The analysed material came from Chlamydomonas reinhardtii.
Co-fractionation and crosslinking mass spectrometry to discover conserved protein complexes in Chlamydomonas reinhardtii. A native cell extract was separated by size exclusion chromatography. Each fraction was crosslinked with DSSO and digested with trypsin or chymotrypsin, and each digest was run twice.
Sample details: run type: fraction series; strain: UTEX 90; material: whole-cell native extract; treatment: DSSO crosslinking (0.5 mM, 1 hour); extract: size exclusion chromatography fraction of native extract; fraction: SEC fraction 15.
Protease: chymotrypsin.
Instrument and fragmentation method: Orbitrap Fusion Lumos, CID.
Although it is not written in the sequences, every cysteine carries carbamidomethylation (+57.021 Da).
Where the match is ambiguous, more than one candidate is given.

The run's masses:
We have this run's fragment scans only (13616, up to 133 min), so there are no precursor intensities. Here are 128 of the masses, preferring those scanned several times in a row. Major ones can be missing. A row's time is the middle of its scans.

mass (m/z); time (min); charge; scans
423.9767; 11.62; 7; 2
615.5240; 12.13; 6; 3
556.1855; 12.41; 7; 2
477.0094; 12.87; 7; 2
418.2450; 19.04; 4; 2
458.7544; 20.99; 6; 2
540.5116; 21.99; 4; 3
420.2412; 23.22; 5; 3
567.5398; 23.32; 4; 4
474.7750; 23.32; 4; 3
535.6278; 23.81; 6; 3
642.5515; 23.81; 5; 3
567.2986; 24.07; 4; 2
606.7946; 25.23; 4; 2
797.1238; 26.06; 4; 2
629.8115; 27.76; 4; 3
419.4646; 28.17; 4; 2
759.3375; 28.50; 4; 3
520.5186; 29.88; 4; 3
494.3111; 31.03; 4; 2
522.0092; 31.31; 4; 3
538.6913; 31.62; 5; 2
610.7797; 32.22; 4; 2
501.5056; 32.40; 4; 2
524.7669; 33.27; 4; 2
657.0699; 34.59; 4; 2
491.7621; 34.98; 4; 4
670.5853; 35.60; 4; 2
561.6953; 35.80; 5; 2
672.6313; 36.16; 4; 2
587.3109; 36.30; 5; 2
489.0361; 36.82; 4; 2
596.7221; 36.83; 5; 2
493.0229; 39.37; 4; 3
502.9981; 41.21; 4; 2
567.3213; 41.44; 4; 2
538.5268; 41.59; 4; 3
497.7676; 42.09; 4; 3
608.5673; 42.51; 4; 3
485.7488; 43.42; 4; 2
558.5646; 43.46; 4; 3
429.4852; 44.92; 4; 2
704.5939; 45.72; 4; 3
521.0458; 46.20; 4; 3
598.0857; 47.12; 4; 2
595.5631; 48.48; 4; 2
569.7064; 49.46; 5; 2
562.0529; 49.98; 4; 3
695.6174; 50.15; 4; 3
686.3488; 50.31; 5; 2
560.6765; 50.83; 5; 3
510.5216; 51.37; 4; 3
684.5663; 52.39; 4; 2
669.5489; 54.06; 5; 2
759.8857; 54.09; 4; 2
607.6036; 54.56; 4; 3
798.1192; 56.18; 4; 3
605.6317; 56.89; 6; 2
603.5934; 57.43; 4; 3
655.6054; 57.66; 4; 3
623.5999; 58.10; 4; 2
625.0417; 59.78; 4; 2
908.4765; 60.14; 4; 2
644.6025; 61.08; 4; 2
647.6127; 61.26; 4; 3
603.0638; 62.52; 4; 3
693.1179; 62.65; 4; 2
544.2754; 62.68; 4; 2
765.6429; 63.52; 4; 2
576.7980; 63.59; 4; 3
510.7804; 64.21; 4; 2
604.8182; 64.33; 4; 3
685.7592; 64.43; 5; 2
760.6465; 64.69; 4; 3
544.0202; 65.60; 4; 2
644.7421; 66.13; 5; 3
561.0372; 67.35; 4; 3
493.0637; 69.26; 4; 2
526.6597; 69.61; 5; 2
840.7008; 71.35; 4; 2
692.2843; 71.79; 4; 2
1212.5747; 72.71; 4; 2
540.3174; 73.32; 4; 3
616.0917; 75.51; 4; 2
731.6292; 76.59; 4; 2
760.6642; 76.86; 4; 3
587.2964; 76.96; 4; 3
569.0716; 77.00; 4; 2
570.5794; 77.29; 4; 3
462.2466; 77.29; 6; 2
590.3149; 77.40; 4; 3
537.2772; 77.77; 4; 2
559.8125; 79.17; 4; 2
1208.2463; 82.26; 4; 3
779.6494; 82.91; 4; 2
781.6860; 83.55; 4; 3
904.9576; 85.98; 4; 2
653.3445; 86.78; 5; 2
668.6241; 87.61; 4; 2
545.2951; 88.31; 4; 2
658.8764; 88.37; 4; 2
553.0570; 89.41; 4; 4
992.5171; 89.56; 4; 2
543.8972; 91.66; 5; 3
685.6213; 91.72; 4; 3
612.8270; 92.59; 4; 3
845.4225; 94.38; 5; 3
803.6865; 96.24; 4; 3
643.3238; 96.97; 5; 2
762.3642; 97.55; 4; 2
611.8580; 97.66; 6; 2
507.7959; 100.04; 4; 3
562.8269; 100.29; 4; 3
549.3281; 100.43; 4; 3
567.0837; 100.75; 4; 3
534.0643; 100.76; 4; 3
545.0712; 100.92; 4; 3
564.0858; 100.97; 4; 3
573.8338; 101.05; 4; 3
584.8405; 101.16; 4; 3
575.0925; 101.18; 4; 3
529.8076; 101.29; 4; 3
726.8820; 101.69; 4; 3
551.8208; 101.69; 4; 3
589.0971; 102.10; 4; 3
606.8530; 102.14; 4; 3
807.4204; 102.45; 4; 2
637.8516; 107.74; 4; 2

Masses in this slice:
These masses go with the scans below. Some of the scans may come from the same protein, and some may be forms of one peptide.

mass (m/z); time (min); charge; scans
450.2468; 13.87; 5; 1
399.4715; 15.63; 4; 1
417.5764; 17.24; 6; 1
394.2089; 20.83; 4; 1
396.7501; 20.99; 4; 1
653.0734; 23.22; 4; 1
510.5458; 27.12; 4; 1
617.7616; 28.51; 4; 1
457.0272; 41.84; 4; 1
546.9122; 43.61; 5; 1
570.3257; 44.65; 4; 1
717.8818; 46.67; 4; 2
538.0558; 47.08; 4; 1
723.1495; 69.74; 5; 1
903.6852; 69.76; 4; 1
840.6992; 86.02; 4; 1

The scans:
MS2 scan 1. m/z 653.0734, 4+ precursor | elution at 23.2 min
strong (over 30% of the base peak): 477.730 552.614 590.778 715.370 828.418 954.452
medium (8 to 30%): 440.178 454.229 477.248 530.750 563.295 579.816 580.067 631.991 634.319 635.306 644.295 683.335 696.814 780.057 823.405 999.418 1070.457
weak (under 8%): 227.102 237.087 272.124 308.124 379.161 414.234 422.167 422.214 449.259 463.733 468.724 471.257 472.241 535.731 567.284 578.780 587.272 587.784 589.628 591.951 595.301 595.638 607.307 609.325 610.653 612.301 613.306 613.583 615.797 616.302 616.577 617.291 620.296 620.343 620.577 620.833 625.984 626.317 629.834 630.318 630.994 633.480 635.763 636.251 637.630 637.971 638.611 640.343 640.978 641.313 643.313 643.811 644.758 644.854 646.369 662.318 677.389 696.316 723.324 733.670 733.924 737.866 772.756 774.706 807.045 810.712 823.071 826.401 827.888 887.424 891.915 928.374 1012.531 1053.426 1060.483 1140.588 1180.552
Peptide call: AAEPKEEAQPEPEEAPAPKKTGTGF - 90%
Labelled peaks: 715.37 = y14 2+; 477.25 = y14 3+; 828.42 = y16 2+ +PE; 552.61 = y16 3+; 595.30 = y17 3+ +Q; 780.06 = y22 3+; 823.07 = y23 3+ +E; 272.12 = b3 +AAE; 626.32 = b6 +PKE; 826.40 = b8 +EA; 954.45 = b9 +Q; 477.73 = b9 2+; 1180.55 = b11 +PE; 590.78 = b11 2+; 468.72 = b9-H2O 2+; 227.10 = int(EP); 683.34 = int(PKEEAQ); 595.64 = y17 3+ 13C; 823.41 = y23 3+ 13C

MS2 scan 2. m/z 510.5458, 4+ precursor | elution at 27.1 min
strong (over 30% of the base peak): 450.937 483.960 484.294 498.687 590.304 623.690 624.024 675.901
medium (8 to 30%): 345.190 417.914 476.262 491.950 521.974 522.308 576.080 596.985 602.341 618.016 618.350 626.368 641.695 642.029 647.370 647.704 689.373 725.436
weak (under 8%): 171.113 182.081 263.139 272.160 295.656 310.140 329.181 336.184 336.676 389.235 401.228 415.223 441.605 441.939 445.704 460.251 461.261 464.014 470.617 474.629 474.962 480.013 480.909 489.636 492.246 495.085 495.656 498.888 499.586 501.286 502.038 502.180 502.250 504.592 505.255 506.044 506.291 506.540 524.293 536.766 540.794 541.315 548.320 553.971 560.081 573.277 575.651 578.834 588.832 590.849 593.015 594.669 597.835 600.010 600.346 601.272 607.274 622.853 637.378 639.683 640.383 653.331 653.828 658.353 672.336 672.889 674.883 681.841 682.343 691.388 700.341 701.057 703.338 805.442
Peptide call: VAAAKVRRAQEAVVNGRPF - 99%
Labelled peaks: 263.14 = y2 +PF; 476.26 = y4 +GR; 590.30 = y5 +N; 295.66 = y5 2+; 689.37 = y6 +V; 345.19 = y6 2+; 600.01 = y16 3+; 623.69 = y17 3+ +A; 647.37 = y18 3+ +A; 171.11 = b2 +VA; 590.85 = b11 2+; 626.37 = b12 2+ +A; 417.91 = b12 3+; 675.90 = b13 2+ +V; 450.94 = b13 3+; 725.44 = b14 2+ +V; 483.96 = b14 3+; 521.97 = b15 3+ +N; 593.02 = b17 3+ +GR; 401.23 = y3-H2O; 573.28 = y5-NH3; 336.68 = y6-NH3 2+; 506.04 = prec-H2O 4+; 506.29 = prec-NH3 4+; 484.29 = b14 3+ 13C; 506.54 = prec-NH3 4+ 13C; 522.31 = b15 3+ 13C; 600.35 = y16 3+ 13C; 624.02 = y17 3+ 13C; 647.70 = y18 3+ 13C

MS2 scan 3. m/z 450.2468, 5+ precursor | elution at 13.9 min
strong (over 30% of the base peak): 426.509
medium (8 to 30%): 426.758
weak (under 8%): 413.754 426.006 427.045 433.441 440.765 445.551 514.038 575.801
Peptide call: ARTRLANDAKSAKKGGGDRQF - 60%
Labelled peaks: 575.80 = y11 2+

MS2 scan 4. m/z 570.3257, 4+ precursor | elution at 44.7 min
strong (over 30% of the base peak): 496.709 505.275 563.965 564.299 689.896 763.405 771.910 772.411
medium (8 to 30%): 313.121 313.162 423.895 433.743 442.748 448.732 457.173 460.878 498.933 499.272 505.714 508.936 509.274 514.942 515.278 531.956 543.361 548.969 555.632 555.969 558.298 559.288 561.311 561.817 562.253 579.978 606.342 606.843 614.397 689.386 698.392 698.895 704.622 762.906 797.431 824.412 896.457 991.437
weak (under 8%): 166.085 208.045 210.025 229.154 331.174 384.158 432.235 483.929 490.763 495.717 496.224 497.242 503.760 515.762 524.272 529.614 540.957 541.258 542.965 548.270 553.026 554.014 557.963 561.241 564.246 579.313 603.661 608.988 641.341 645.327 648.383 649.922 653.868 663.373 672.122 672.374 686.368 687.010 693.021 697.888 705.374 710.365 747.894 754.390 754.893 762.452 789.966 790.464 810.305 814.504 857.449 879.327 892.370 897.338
Peptide call: no reliable match

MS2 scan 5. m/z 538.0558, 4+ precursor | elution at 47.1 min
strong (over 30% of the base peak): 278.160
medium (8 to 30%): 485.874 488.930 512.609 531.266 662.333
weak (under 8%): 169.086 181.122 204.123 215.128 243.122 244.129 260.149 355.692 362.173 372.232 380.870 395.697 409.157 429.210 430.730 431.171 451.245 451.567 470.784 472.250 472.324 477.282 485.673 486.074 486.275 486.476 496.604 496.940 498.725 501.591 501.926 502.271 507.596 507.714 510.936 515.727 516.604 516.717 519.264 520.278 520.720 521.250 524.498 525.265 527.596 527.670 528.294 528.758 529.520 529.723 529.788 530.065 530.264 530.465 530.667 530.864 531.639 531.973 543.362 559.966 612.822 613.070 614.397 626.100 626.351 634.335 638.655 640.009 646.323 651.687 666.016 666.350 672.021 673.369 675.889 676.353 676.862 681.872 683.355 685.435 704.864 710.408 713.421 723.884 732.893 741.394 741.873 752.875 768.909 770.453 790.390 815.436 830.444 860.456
Peptide call: KRMPEGVRADPQVAAAARLL - 90%
Labelled peaks: 472.32 = y4; 543.36 = y5 +A; 614.40 = y6 +A; 685.44 = y7 +A; 380.87 = b10 3+; 683.36 = b12 2+ +PQ; 732.89 = b13 2+ +V; 488.93 = b13 3+; 512.61 = b14 3+ +A; 559.97 = b16 3+ +AA; 673.37 = b19 3+ +ARL; 723.88 = b13-H2O 2+; 830.44 = b16-H2O 2+

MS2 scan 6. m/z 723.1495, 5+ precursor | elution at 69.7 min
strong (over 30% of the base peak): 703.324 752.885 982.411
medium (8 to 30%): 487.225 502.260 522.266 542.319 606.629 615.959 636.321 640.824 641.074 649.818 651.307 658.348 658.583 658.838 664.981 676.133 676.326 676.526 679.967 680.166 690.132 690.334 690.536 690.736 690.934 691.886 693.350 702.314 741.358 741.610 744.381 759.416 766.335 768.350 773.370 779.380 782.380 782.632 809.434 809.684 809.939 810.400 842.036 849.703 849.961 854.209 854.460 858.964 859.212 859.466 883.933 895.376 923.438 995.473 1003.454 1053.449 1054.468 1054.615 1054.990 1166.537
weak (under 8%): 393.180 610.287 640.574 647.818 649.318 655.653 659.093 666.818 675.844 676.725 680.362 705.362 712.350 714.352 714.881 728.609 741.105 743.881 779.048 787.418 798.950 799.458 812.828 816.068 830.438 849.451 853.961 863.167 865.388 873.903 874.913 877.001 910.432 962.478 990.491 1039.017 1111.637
Peptide call: RNSETNPEKRCYPGGVFDPLKLASEDEERAF - 99%
Labelled peaks: 522.27 = y4; 651.31 = y5 +E; 766.34 = y6 +D; 895.38 = y7 +E; 982.41 = y8 +S; 1053.45 = y9 +A; 1166.54 = y10 +L; 647.82 = y11 2+ +K; 752.89 = y13 2+ +PL; 502.26 = y13 3+; 810.40 = y14 2+ +D; 883.93 = y15 2+ +F; 990.49 = y18 2+ +GGV; 1039.02 = y19 2+ +P; 487.23 = b4; 702.31 = b6 +TN; 768.35 = b12 2+; 873.90 = b15 2+ +PGG; 923.44 = b16 2+ +V; 615.96 = b16 3+; 664.98 = b17 3+ +F; 703.32 = b18 3+ +D; 773.37 = b20 3+ +PL; 816.07 = b21 3+ +K; 743.88 = y13-H2O 2+; 865.39 = b15-NH3 2+; 744.38 = y13-H2O 2+ 13C

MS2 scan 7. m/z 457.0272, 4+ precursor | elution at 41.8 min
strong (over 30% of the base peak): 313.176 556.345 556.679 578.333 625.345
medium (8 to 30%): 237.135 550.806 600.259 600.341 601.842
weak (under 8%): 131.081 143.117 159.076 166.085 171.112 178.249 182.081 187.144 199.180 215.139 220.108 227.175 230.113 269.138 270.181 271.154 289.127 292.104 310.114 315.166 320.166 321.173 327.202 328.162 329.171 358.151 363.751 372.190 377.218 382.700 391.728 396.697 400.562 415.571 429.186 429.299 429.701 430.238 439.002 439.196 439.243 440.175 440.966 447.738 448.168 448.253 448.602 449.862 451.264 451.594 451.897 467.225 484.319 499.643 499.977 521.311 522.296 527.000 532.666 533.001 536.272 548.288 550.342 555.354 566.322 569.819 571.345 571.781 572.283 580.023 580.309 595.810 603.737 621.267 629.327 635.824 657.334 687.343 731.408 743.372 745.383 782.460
Peptide call: SAAVSKTAAAPIERVKLL - 45%
Labelled peaks: 187.14 = y3 2+ +KLL; 484.32 = y8 2+; 555.35 = y10 2+ +AA; 499.64 = y14 3+; 532.67 = y15 3+ +V; 556.35 = y16 3+ +A; 580.02 = y17 3+ +A; 159.08 = b2 +SA; 230.11 = b3 +A; 227.18 = y2-H2O; 131.08 = a2; 499.98 = y14 3+ 13C; 533.00 = y15 3+ 13C; 556.68 = y16 3+ 13C

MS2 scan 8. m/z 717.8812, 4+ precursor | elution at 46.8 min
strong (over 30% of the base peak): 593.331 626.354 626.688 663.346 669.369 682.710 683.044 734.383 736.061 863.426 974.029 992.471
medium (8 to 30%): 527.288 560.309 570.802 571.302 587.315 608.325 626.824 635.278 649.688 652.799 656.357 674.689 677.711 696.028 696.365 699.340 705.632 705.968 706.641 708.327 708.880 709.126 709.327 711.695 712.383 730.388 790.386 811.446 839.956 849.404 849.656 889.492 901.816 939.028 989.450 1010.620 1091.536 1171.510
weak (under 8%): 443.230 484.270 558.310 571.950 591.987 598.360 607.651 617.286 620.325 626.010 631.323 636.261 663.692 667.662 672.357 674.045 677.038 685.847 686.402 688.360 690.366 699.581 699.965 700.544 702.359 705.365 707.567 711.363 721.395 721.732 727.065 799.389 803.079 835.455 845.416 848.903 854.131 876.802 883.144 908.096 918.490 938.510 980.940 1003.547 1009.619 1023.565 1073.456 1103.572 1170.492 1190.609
Peptide call: SARRARAPRAEVEEVVVEEAPKAGSGF - 90%
Labelled peaks: 663.35 = y7; 734.38 = y8 +A; 863.43 = y9 +E; 992.47 = y10 +E; 1091.54 = y11 +V; 1190.61 = y12 +V; 484.27 = b13 3+; 527.29 = b14 3+ +E; 839.96 = b15 2+ +V; 560.31 = b15 3+; 889.49 = b16 2+ +V; 593.33 = b16 3+; 939.03 = b17 2+ +V; 626.35 = b17 3+; 1003.55 = b18 2+ +E; 669.37 = b18 3+; 712.38 = b19 3+ +E; 736.06 = b20 3+ +A; 901.82 = b26 3+; 845.42 = y9-H2O; 626.69 = b17 3+ 13C

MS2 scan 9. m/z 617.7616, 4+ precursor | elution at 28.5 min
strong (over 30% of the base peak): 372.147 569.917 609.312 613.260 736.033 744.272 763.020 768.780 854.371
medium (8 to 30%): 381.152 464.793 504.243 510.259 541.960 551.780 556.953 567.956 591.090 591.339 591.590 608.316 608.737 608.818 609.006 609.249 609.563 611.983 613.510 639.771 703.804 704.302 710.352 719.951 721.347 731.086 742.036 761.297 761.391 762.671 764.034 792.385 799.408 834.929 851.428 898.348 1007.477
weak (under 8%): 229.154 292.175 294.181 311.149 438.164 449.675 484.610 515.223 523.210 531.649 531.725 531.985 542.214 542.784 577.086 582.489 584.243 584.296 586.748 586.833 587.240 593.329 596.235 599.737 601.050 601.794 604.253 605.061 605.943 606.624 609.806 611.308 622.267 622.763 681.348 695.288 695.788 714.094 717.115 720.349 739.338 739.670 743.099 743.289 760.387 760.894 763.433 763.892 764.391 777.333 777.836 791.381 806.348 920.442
Peptide call: QGGRCSDPGFQACCQNDVHKF - 90%
Labelled peaks: 294.18 = y2 +KF; 604.25 = y9 2+; 639.77 = y10 2+ +A; 703.80 = y11 2+ +Q; 777.33 = y12 2+ +F; 854.37 = y14 2+ +PG; 569.92 = y14 3+; 761.30 = b7; 381.15 = b7 2+; 531.73 = b10 2+ +PGF; 695.29 = y11-NH3 2+; 542.21 = b5-NH3; 743.29 = b7-H2O; 744.27 = b7-NH3; 372.15 = b7-H2O 2+; 898.35 = b9-NH3; 449.68 = b9-NH3 2+; 523.21 = b10-NH3 2+; 586.75 = b11-H2O 2+; 587.24 = b11-NH3 2+; 622.27 = b12-H2O 2+; 622.76 = b12-NH3 2+; 613.26 = prec-H2O 4+; 613.51 = prec-NH3 4+; 695.79 = y11-NH3 2+ 13C; 704.30 = y11 2+ 13C; 777.84 = y12 2+ 13C

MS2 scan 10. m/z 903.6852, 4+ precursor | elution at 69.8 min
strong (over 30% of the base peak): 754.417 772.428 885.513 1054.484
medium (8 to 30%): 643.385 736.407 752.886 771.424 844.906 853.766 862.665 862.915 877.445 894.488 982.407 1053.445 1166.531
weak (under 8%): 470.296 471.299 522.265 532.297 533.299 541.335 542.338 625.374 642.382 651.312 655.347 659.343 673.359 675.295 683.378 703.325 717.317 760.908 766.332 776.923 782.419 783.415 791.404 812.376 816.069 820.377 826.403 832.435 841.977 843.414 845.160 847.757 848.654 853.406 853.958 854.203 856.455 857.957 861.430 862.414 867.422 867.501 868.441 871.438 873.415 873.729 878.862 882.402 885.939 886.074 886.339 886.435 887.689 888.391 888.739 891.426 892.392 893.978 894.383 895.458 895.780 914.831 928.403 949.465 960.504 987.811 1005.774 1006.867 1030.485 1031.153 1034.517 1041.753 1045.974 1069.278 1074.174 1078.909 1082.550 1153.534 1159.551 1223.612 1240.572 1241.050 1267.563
Same neutral mass as scan 6, at another charge and at about the same time. The peaks in common include that scan's b21 3+, y4, y5, y6, y8, y9, y10 and y13 2+.
Peptide call: RNSETNPEKRCYPGGVFDPLKLASEDEERAF - 90%
Labelled peaks: 522.27 = y4; 651.31 = y5 +E; 766.33 = y6 +D; 982.41 = y8 +SE; 1053.45 = y9 +A; 1166.53 = y10 +L; 752.89 = y13 2+ +PLK; 895.46 = y23 3+; 928.40 = b8; 1054.48 = b18 2+; 703.33 = b18 3+; 1159.55 = b20 2+ +PL; 1223.61 = b21 2+ +K; 816.07 = b21 3+; 853.77 = b22 3+ +L; 877.45 = b23 3+ +A; 949.47 = b25 3+ +SE; 987.81 = b26 3+ +D; 1030.49 = y19-NH3 2+; 1045.97 = b18-NH3 2+

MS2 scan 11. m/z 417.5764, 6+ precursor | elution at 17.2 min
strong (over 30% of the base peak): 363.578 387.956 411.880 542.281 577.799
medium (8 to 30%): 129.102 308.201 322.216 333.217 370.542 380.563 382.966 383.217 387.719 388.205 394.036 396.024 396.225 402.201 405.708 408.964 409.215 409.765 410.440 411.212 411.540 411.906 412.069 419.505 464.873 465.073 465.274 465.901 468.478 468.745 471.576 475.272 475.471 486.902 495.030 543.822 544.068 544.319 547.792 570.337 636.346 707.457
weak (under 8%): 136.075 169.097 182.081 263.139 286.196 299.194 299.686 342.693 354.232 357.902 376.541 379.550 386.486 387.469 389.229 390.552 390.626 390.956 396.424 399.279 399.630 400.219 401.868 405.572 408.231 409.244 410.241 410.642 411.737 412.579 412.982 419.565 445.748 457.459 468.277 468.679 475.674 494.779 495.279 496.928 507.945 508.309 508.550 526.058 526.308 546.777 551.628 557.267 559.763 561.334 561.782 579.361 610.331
Peptide call: KAEAAAREAGKEAEKKKPVVVKY - 60%
Labelled peaks: 182.08 = y1 +Y; 409.24 = y3 +VK; 508.31 = y4 +V; 363.58 = y9 3+; 396.23 = y22 6+; 400.22 = b4; 471.58 = b14 3+; 263.14 = b6-NH3 2+; 405.71 = b8-NH3 2+; 136.08 = immonium Y

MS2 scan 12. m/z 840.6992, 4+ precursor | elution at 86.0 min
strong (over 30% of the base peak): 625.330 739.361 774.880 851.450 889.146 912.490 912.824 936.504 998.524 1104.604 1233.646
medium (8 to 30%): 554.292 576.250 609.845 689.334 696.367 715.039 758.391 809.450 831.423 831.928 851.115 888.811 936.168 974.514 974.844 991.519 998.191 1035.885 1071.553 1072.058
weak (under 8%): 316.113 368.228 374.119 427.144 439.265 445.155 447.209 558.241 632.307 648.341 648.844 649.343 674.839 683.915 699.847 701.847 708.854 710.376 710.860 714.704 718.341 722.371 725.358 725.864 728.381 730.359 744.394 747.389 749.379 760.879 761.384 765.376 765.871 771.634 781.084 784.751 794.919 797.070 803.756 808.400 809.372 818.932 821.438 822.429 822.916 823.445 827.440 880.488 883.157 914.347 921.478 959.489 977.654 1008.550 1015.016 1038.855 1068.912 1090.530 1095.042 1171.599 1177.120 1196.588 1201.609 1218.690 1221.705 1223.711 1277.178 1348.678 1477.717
Peptide call: TSENKDKEIERIQTVEGALPIGAAIAADAIVH - 90%
Labelled peaks: 368.23 = y3 +IVH; 439.27 = y4 +A; 554.29 = y5 +D; 625.33 = y6 +A; 696.37 = y7 +A; 809.45 = y8 +I; 880.49 = y9 +A; 1008.55 = y11 +GA; 1218.69 = y13 +PI; 609.85 = y13 2+; 722.37 = b12 2+; 1015.02 = b18 2+; 1071.55 = b19 2+ +L; 714.70 = b19 3+; 784.75 = b21 3+ +PI; 803.76 = b22 3+ +G; 827.44 = b23 3+ +A; 851.12 = b24 3+ +A; 888.81 = b25 3+ +I; 912.49 = b26 3+ +A; 936.17 = b27 3+ +A; 974.51 = b28 3+ +D; 998.19 = b29 3+ +A; 1035.89 = b30 3+ +I; 1068.91 = b31 3+ +V; 715.04 = b19 3+ 13C; 851.45 = b24 3+ 13C; 889.15 = b25 3+ 13C; 912.82 = b26 3+ 13C; 936.50 = b27 3+ 13C; 974.84 = b28 3+ 13C; 998.52 = b29 3+ 13C; 1072.06 = b19 2+ 13C

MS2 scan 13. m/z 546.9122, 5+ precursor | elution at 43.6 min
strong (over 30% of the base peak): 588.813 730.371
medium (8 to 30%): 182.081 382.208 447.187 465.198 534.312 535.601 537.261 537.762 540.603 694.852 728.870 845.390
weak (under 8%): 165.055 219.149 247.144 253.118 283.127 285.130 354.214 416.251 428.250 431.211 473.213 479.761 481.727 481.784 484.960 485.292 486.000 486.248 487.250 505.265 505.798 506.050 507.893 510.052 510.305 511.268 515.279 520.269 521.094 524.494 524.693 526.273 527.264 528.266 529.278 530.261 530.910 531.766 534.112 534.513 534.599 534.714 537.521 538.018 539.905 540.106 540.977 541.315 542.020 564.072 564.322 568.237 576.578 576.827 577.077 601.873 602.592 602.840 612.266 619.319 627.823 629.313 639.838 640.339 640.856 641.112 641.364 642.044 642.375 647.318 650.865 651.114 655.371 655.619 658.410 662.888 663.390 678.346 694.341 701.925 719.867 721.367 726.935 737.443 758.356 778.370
Peptide call: GLKEVRDRIASVKNTQKITDAM(+15.99)KL - 35%
Labelled peaks: 694.34 = y6; 639.84 = y11 2+; 428.25 = b4; 534.31 = b9 2+; 662.89 = b12 2+ +ASV; 726.94 = b13 2+ +K; 484.96 = b13 3+; 642.04 = b17 3+; 534.11 = prec-CH4SO 5+; 485.29 = b13 3+ 13C; 640.34 = y11 2+ 13C; 642.38 = b17 3+ 13C; 663.39 = b12 2+ 13C

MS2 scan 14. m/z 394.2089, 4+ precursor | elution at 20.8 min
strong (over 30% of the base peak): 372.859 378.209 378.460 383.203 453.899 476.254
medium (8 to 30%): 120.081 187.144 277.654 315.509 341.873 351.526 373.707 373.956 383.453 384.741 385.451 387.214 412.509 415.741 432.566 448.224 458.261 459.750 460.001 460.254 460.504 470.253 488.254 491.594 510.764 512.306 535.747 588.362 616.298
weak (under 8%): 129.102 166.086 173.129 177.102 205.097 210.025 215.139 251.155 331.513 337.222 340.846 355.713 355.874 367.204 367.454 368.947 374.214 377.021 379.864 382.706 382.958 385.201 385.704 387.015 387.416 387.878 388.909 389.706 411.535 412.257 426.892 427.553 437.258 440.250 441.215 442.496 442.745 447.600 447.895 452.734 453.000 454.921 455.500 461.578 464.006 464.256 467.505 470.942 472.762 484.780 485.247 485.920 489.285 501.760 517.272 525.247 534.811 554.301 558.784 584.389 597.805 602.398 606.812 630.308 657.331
Peptide call: TLKDGDRPHLM(+15.99)KF - 99%
Labelled peaks: 166.09 = y1 +F; 441.22 = y3 +M(+15.99)K; 554.30 = y4 +L; 277.65 = y4 2+; 472.76 = y7 2+ +RPH; 315.51 = y7 3+; 558.78 = y9 2+ +GD; 372.86 = y9 3+; 616.30 = y10 2+ +D; 453.90 = y11 3+ +K; 491.59 = y12 3+ +L; 368.95 = y12 4+; 215.14 = b2 +TL; 458.26 = b4 +KD; 630.31 = b6 +GD; 510.76 = b9 2+ +RPH; 340.85 = b9 3+; 427.55 = b11 3+ +LM(+15.99); 470.25 = b12 3+ +K; 440.25 = b4-H2O; 501.76 = b9-H2O 2+; 187.14 = a2; 378.21 = prec-CH4SO 4+; 389.71 = prec-H2O 4+; 120.08 = immonium F; 378.46 = prec-CH4SO 4+ 13C

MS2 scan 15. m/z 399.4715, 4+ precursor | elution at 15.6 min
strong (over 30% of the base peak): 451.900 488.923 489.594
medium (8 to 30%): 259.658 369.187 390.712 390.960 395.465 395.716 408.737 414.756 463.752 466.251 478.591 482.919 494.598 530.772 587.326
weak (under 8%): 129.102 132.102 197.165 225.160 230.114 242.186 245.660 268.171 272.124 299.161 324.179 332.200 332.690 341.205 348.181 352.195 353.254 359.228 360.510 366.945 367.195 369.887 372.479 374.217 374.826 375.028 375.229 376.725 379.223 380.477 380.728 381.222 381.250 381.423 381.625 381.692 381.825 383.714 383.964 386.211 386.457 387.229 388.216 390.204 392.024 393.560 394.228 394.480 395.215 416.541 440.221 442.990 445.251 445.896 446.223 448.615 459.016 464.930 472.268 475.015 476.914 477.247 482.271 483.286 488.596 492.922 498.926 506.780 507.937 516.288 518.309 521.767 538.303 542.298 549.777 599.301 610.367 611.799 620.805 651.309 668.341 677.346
Peptide call: KLGVHEDSQNRAKL - 99%
Labelled peaks: 132.10 = y1 +L; 408.74 = y7 2+; 466.25 = y8 2+ +D; 530.77 = y9 2+ +E; 599.30 = y10 2+ +H; 677.35 = y12 2+ +GV; 451.90 = y12 3+; 489.59 = y13 3+ +L; 242.19 = b2 +KL; 268.17 = b5 2+ +GVH; 332.69 = b6 2+ +E; 390.20 = b7 2+ +D; 668.34 = b12 2+; 445.90 = b12 3+; 488.60 = b13 3+ +K; 521.77 = y9-H2O 2+; 225.16 = b2-NH3; 381.25 = b4-NH3; 518.31 = b5-NH3; 259.66 = b5-NH3 2+; 324.18 = b6-NH3 2+; 381.69 = b7-NH3 2+; 395.22 = prec-NH3 4+; 395.47 = prec-NH3 4+ 13C; 395.72 = prec-NH3 4+ 13C2

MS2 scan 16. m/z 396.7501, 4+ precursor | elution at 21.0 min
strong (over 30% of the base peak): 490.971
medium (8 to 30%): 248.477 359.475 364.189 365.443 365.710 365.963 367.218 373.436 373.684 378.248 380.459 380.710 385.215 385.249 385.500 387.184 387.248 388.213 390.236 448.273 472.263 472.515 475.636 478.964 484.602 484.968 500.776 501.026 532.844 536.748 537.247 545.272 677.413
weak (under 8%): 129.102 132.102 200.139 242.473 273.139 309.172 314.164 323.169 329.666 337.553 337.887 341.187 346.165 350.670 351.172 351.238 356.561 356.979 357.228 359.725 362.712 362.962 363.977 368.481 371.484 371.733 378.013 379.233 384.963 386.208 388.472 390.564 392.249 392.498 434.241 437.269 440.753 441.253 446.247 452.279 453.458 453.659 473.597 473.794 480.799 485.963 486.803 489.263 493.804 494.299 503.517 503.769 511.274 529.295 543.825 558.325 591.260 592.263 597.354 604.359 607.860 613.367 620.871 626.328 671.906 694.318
Peptide call: IKKVEERALGTKVL - 95%
Labelled peaks: 132.10 = y1 +L; 493.80 = y9 2+; 558.33 = y10 2+ +E; 607.86 = y11 2+ +V; 671.91 = y12 2+ +K; 448.27 = y12 3+; 490.97 = y13 3+ +K; 368.48 = y13 4+; 356.56 = b9 3+; 613.37 = b11 2+ +GT; 677.41 = b12 2+ +K; 484.97 = b13 3+ +V; 604.36 = b11-H2O 2+; 392.25 = prec-H2O 4+; 392.50 = prec-NH3 4+

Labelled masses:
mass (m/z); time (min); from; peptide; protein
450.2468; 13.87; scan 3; ARTRLANDAKSAKKGGGDRQF (uncertain); ABT, if the peptide is right
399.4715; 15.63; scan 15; KLGVHEDSQNRAKL; Histidine kinase/HSP90-like ATPase domain-containing protein (A8J1U1)
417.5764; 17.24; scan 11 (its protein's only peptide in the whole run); KAEAAAREAGKEAEKKKPVVVKY (uncertain); 60S ribosomal protein L7a (A0A2K3D4Q4), if the peptide is right (rests on one peptide)
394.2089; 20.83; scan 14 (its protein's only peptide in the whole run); TLKDGDRPHLM(+15.99)KF; Uncharacterized protein (A8HP90) (rests on one peptide)
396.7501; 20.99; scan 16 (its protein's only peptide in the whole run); IKKVEERALGTKVL; signal-recognition-particle GTPase (A0A2K3D8M7) (rests on one peptide)
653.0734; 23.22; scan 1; AAEPKEEAQPEPEEAPAPKKTGTGF; Uncharacterized protein (A0A2K3E0L8)
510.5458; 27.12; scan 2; VAAAKVRRAQEAVVNGRPF; ATPC
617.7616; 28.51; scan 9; QGGRCSDPGFQACCQNDVHKF; Pherophorin domain-containing protein (A0A2K3CN56)
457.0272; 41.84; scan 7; SAAVSKTAAAPIERVKLL (only a guess); ABT, if the peptide is right
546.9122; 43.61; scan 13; GLKEVRDRIASVKNTQKITDAM(+15.99)KL (only a guess); ATPC, if the peptide is right
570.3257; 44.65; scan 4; unknown; -
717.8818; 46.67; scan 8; SARRARAPRAEVEEVVVEEAPKAGSGF; Uncharacterized protein (A0A2K3E0L8)
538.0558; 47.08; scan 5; KRMPEGVRADPQVAAAARLL; CSN8/PSMD8/EIF3K domain-containing protein (A0A2K3CX68)
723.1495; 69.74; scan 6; RNSETNPEKRCYPGGVFDPLKLASEDEERAF; Lhcb4
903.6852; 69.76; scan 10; RNSETNPEKRCYPGGVFDPLKLASEDEERAF; Lhcb4
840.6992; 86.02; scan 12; TSENKDKEIERIQTVEGALPIGAAIAADAIVH; Uncharacterized protein (A8HSV0)

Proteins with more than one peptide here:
- Scans 1 and 8: 2 peptides of Uncharacterized protein (CHLRE_02g081250v5, A0A2K3E0L8). These scans cover residues 366-390 and 420-446 of its 763 residues.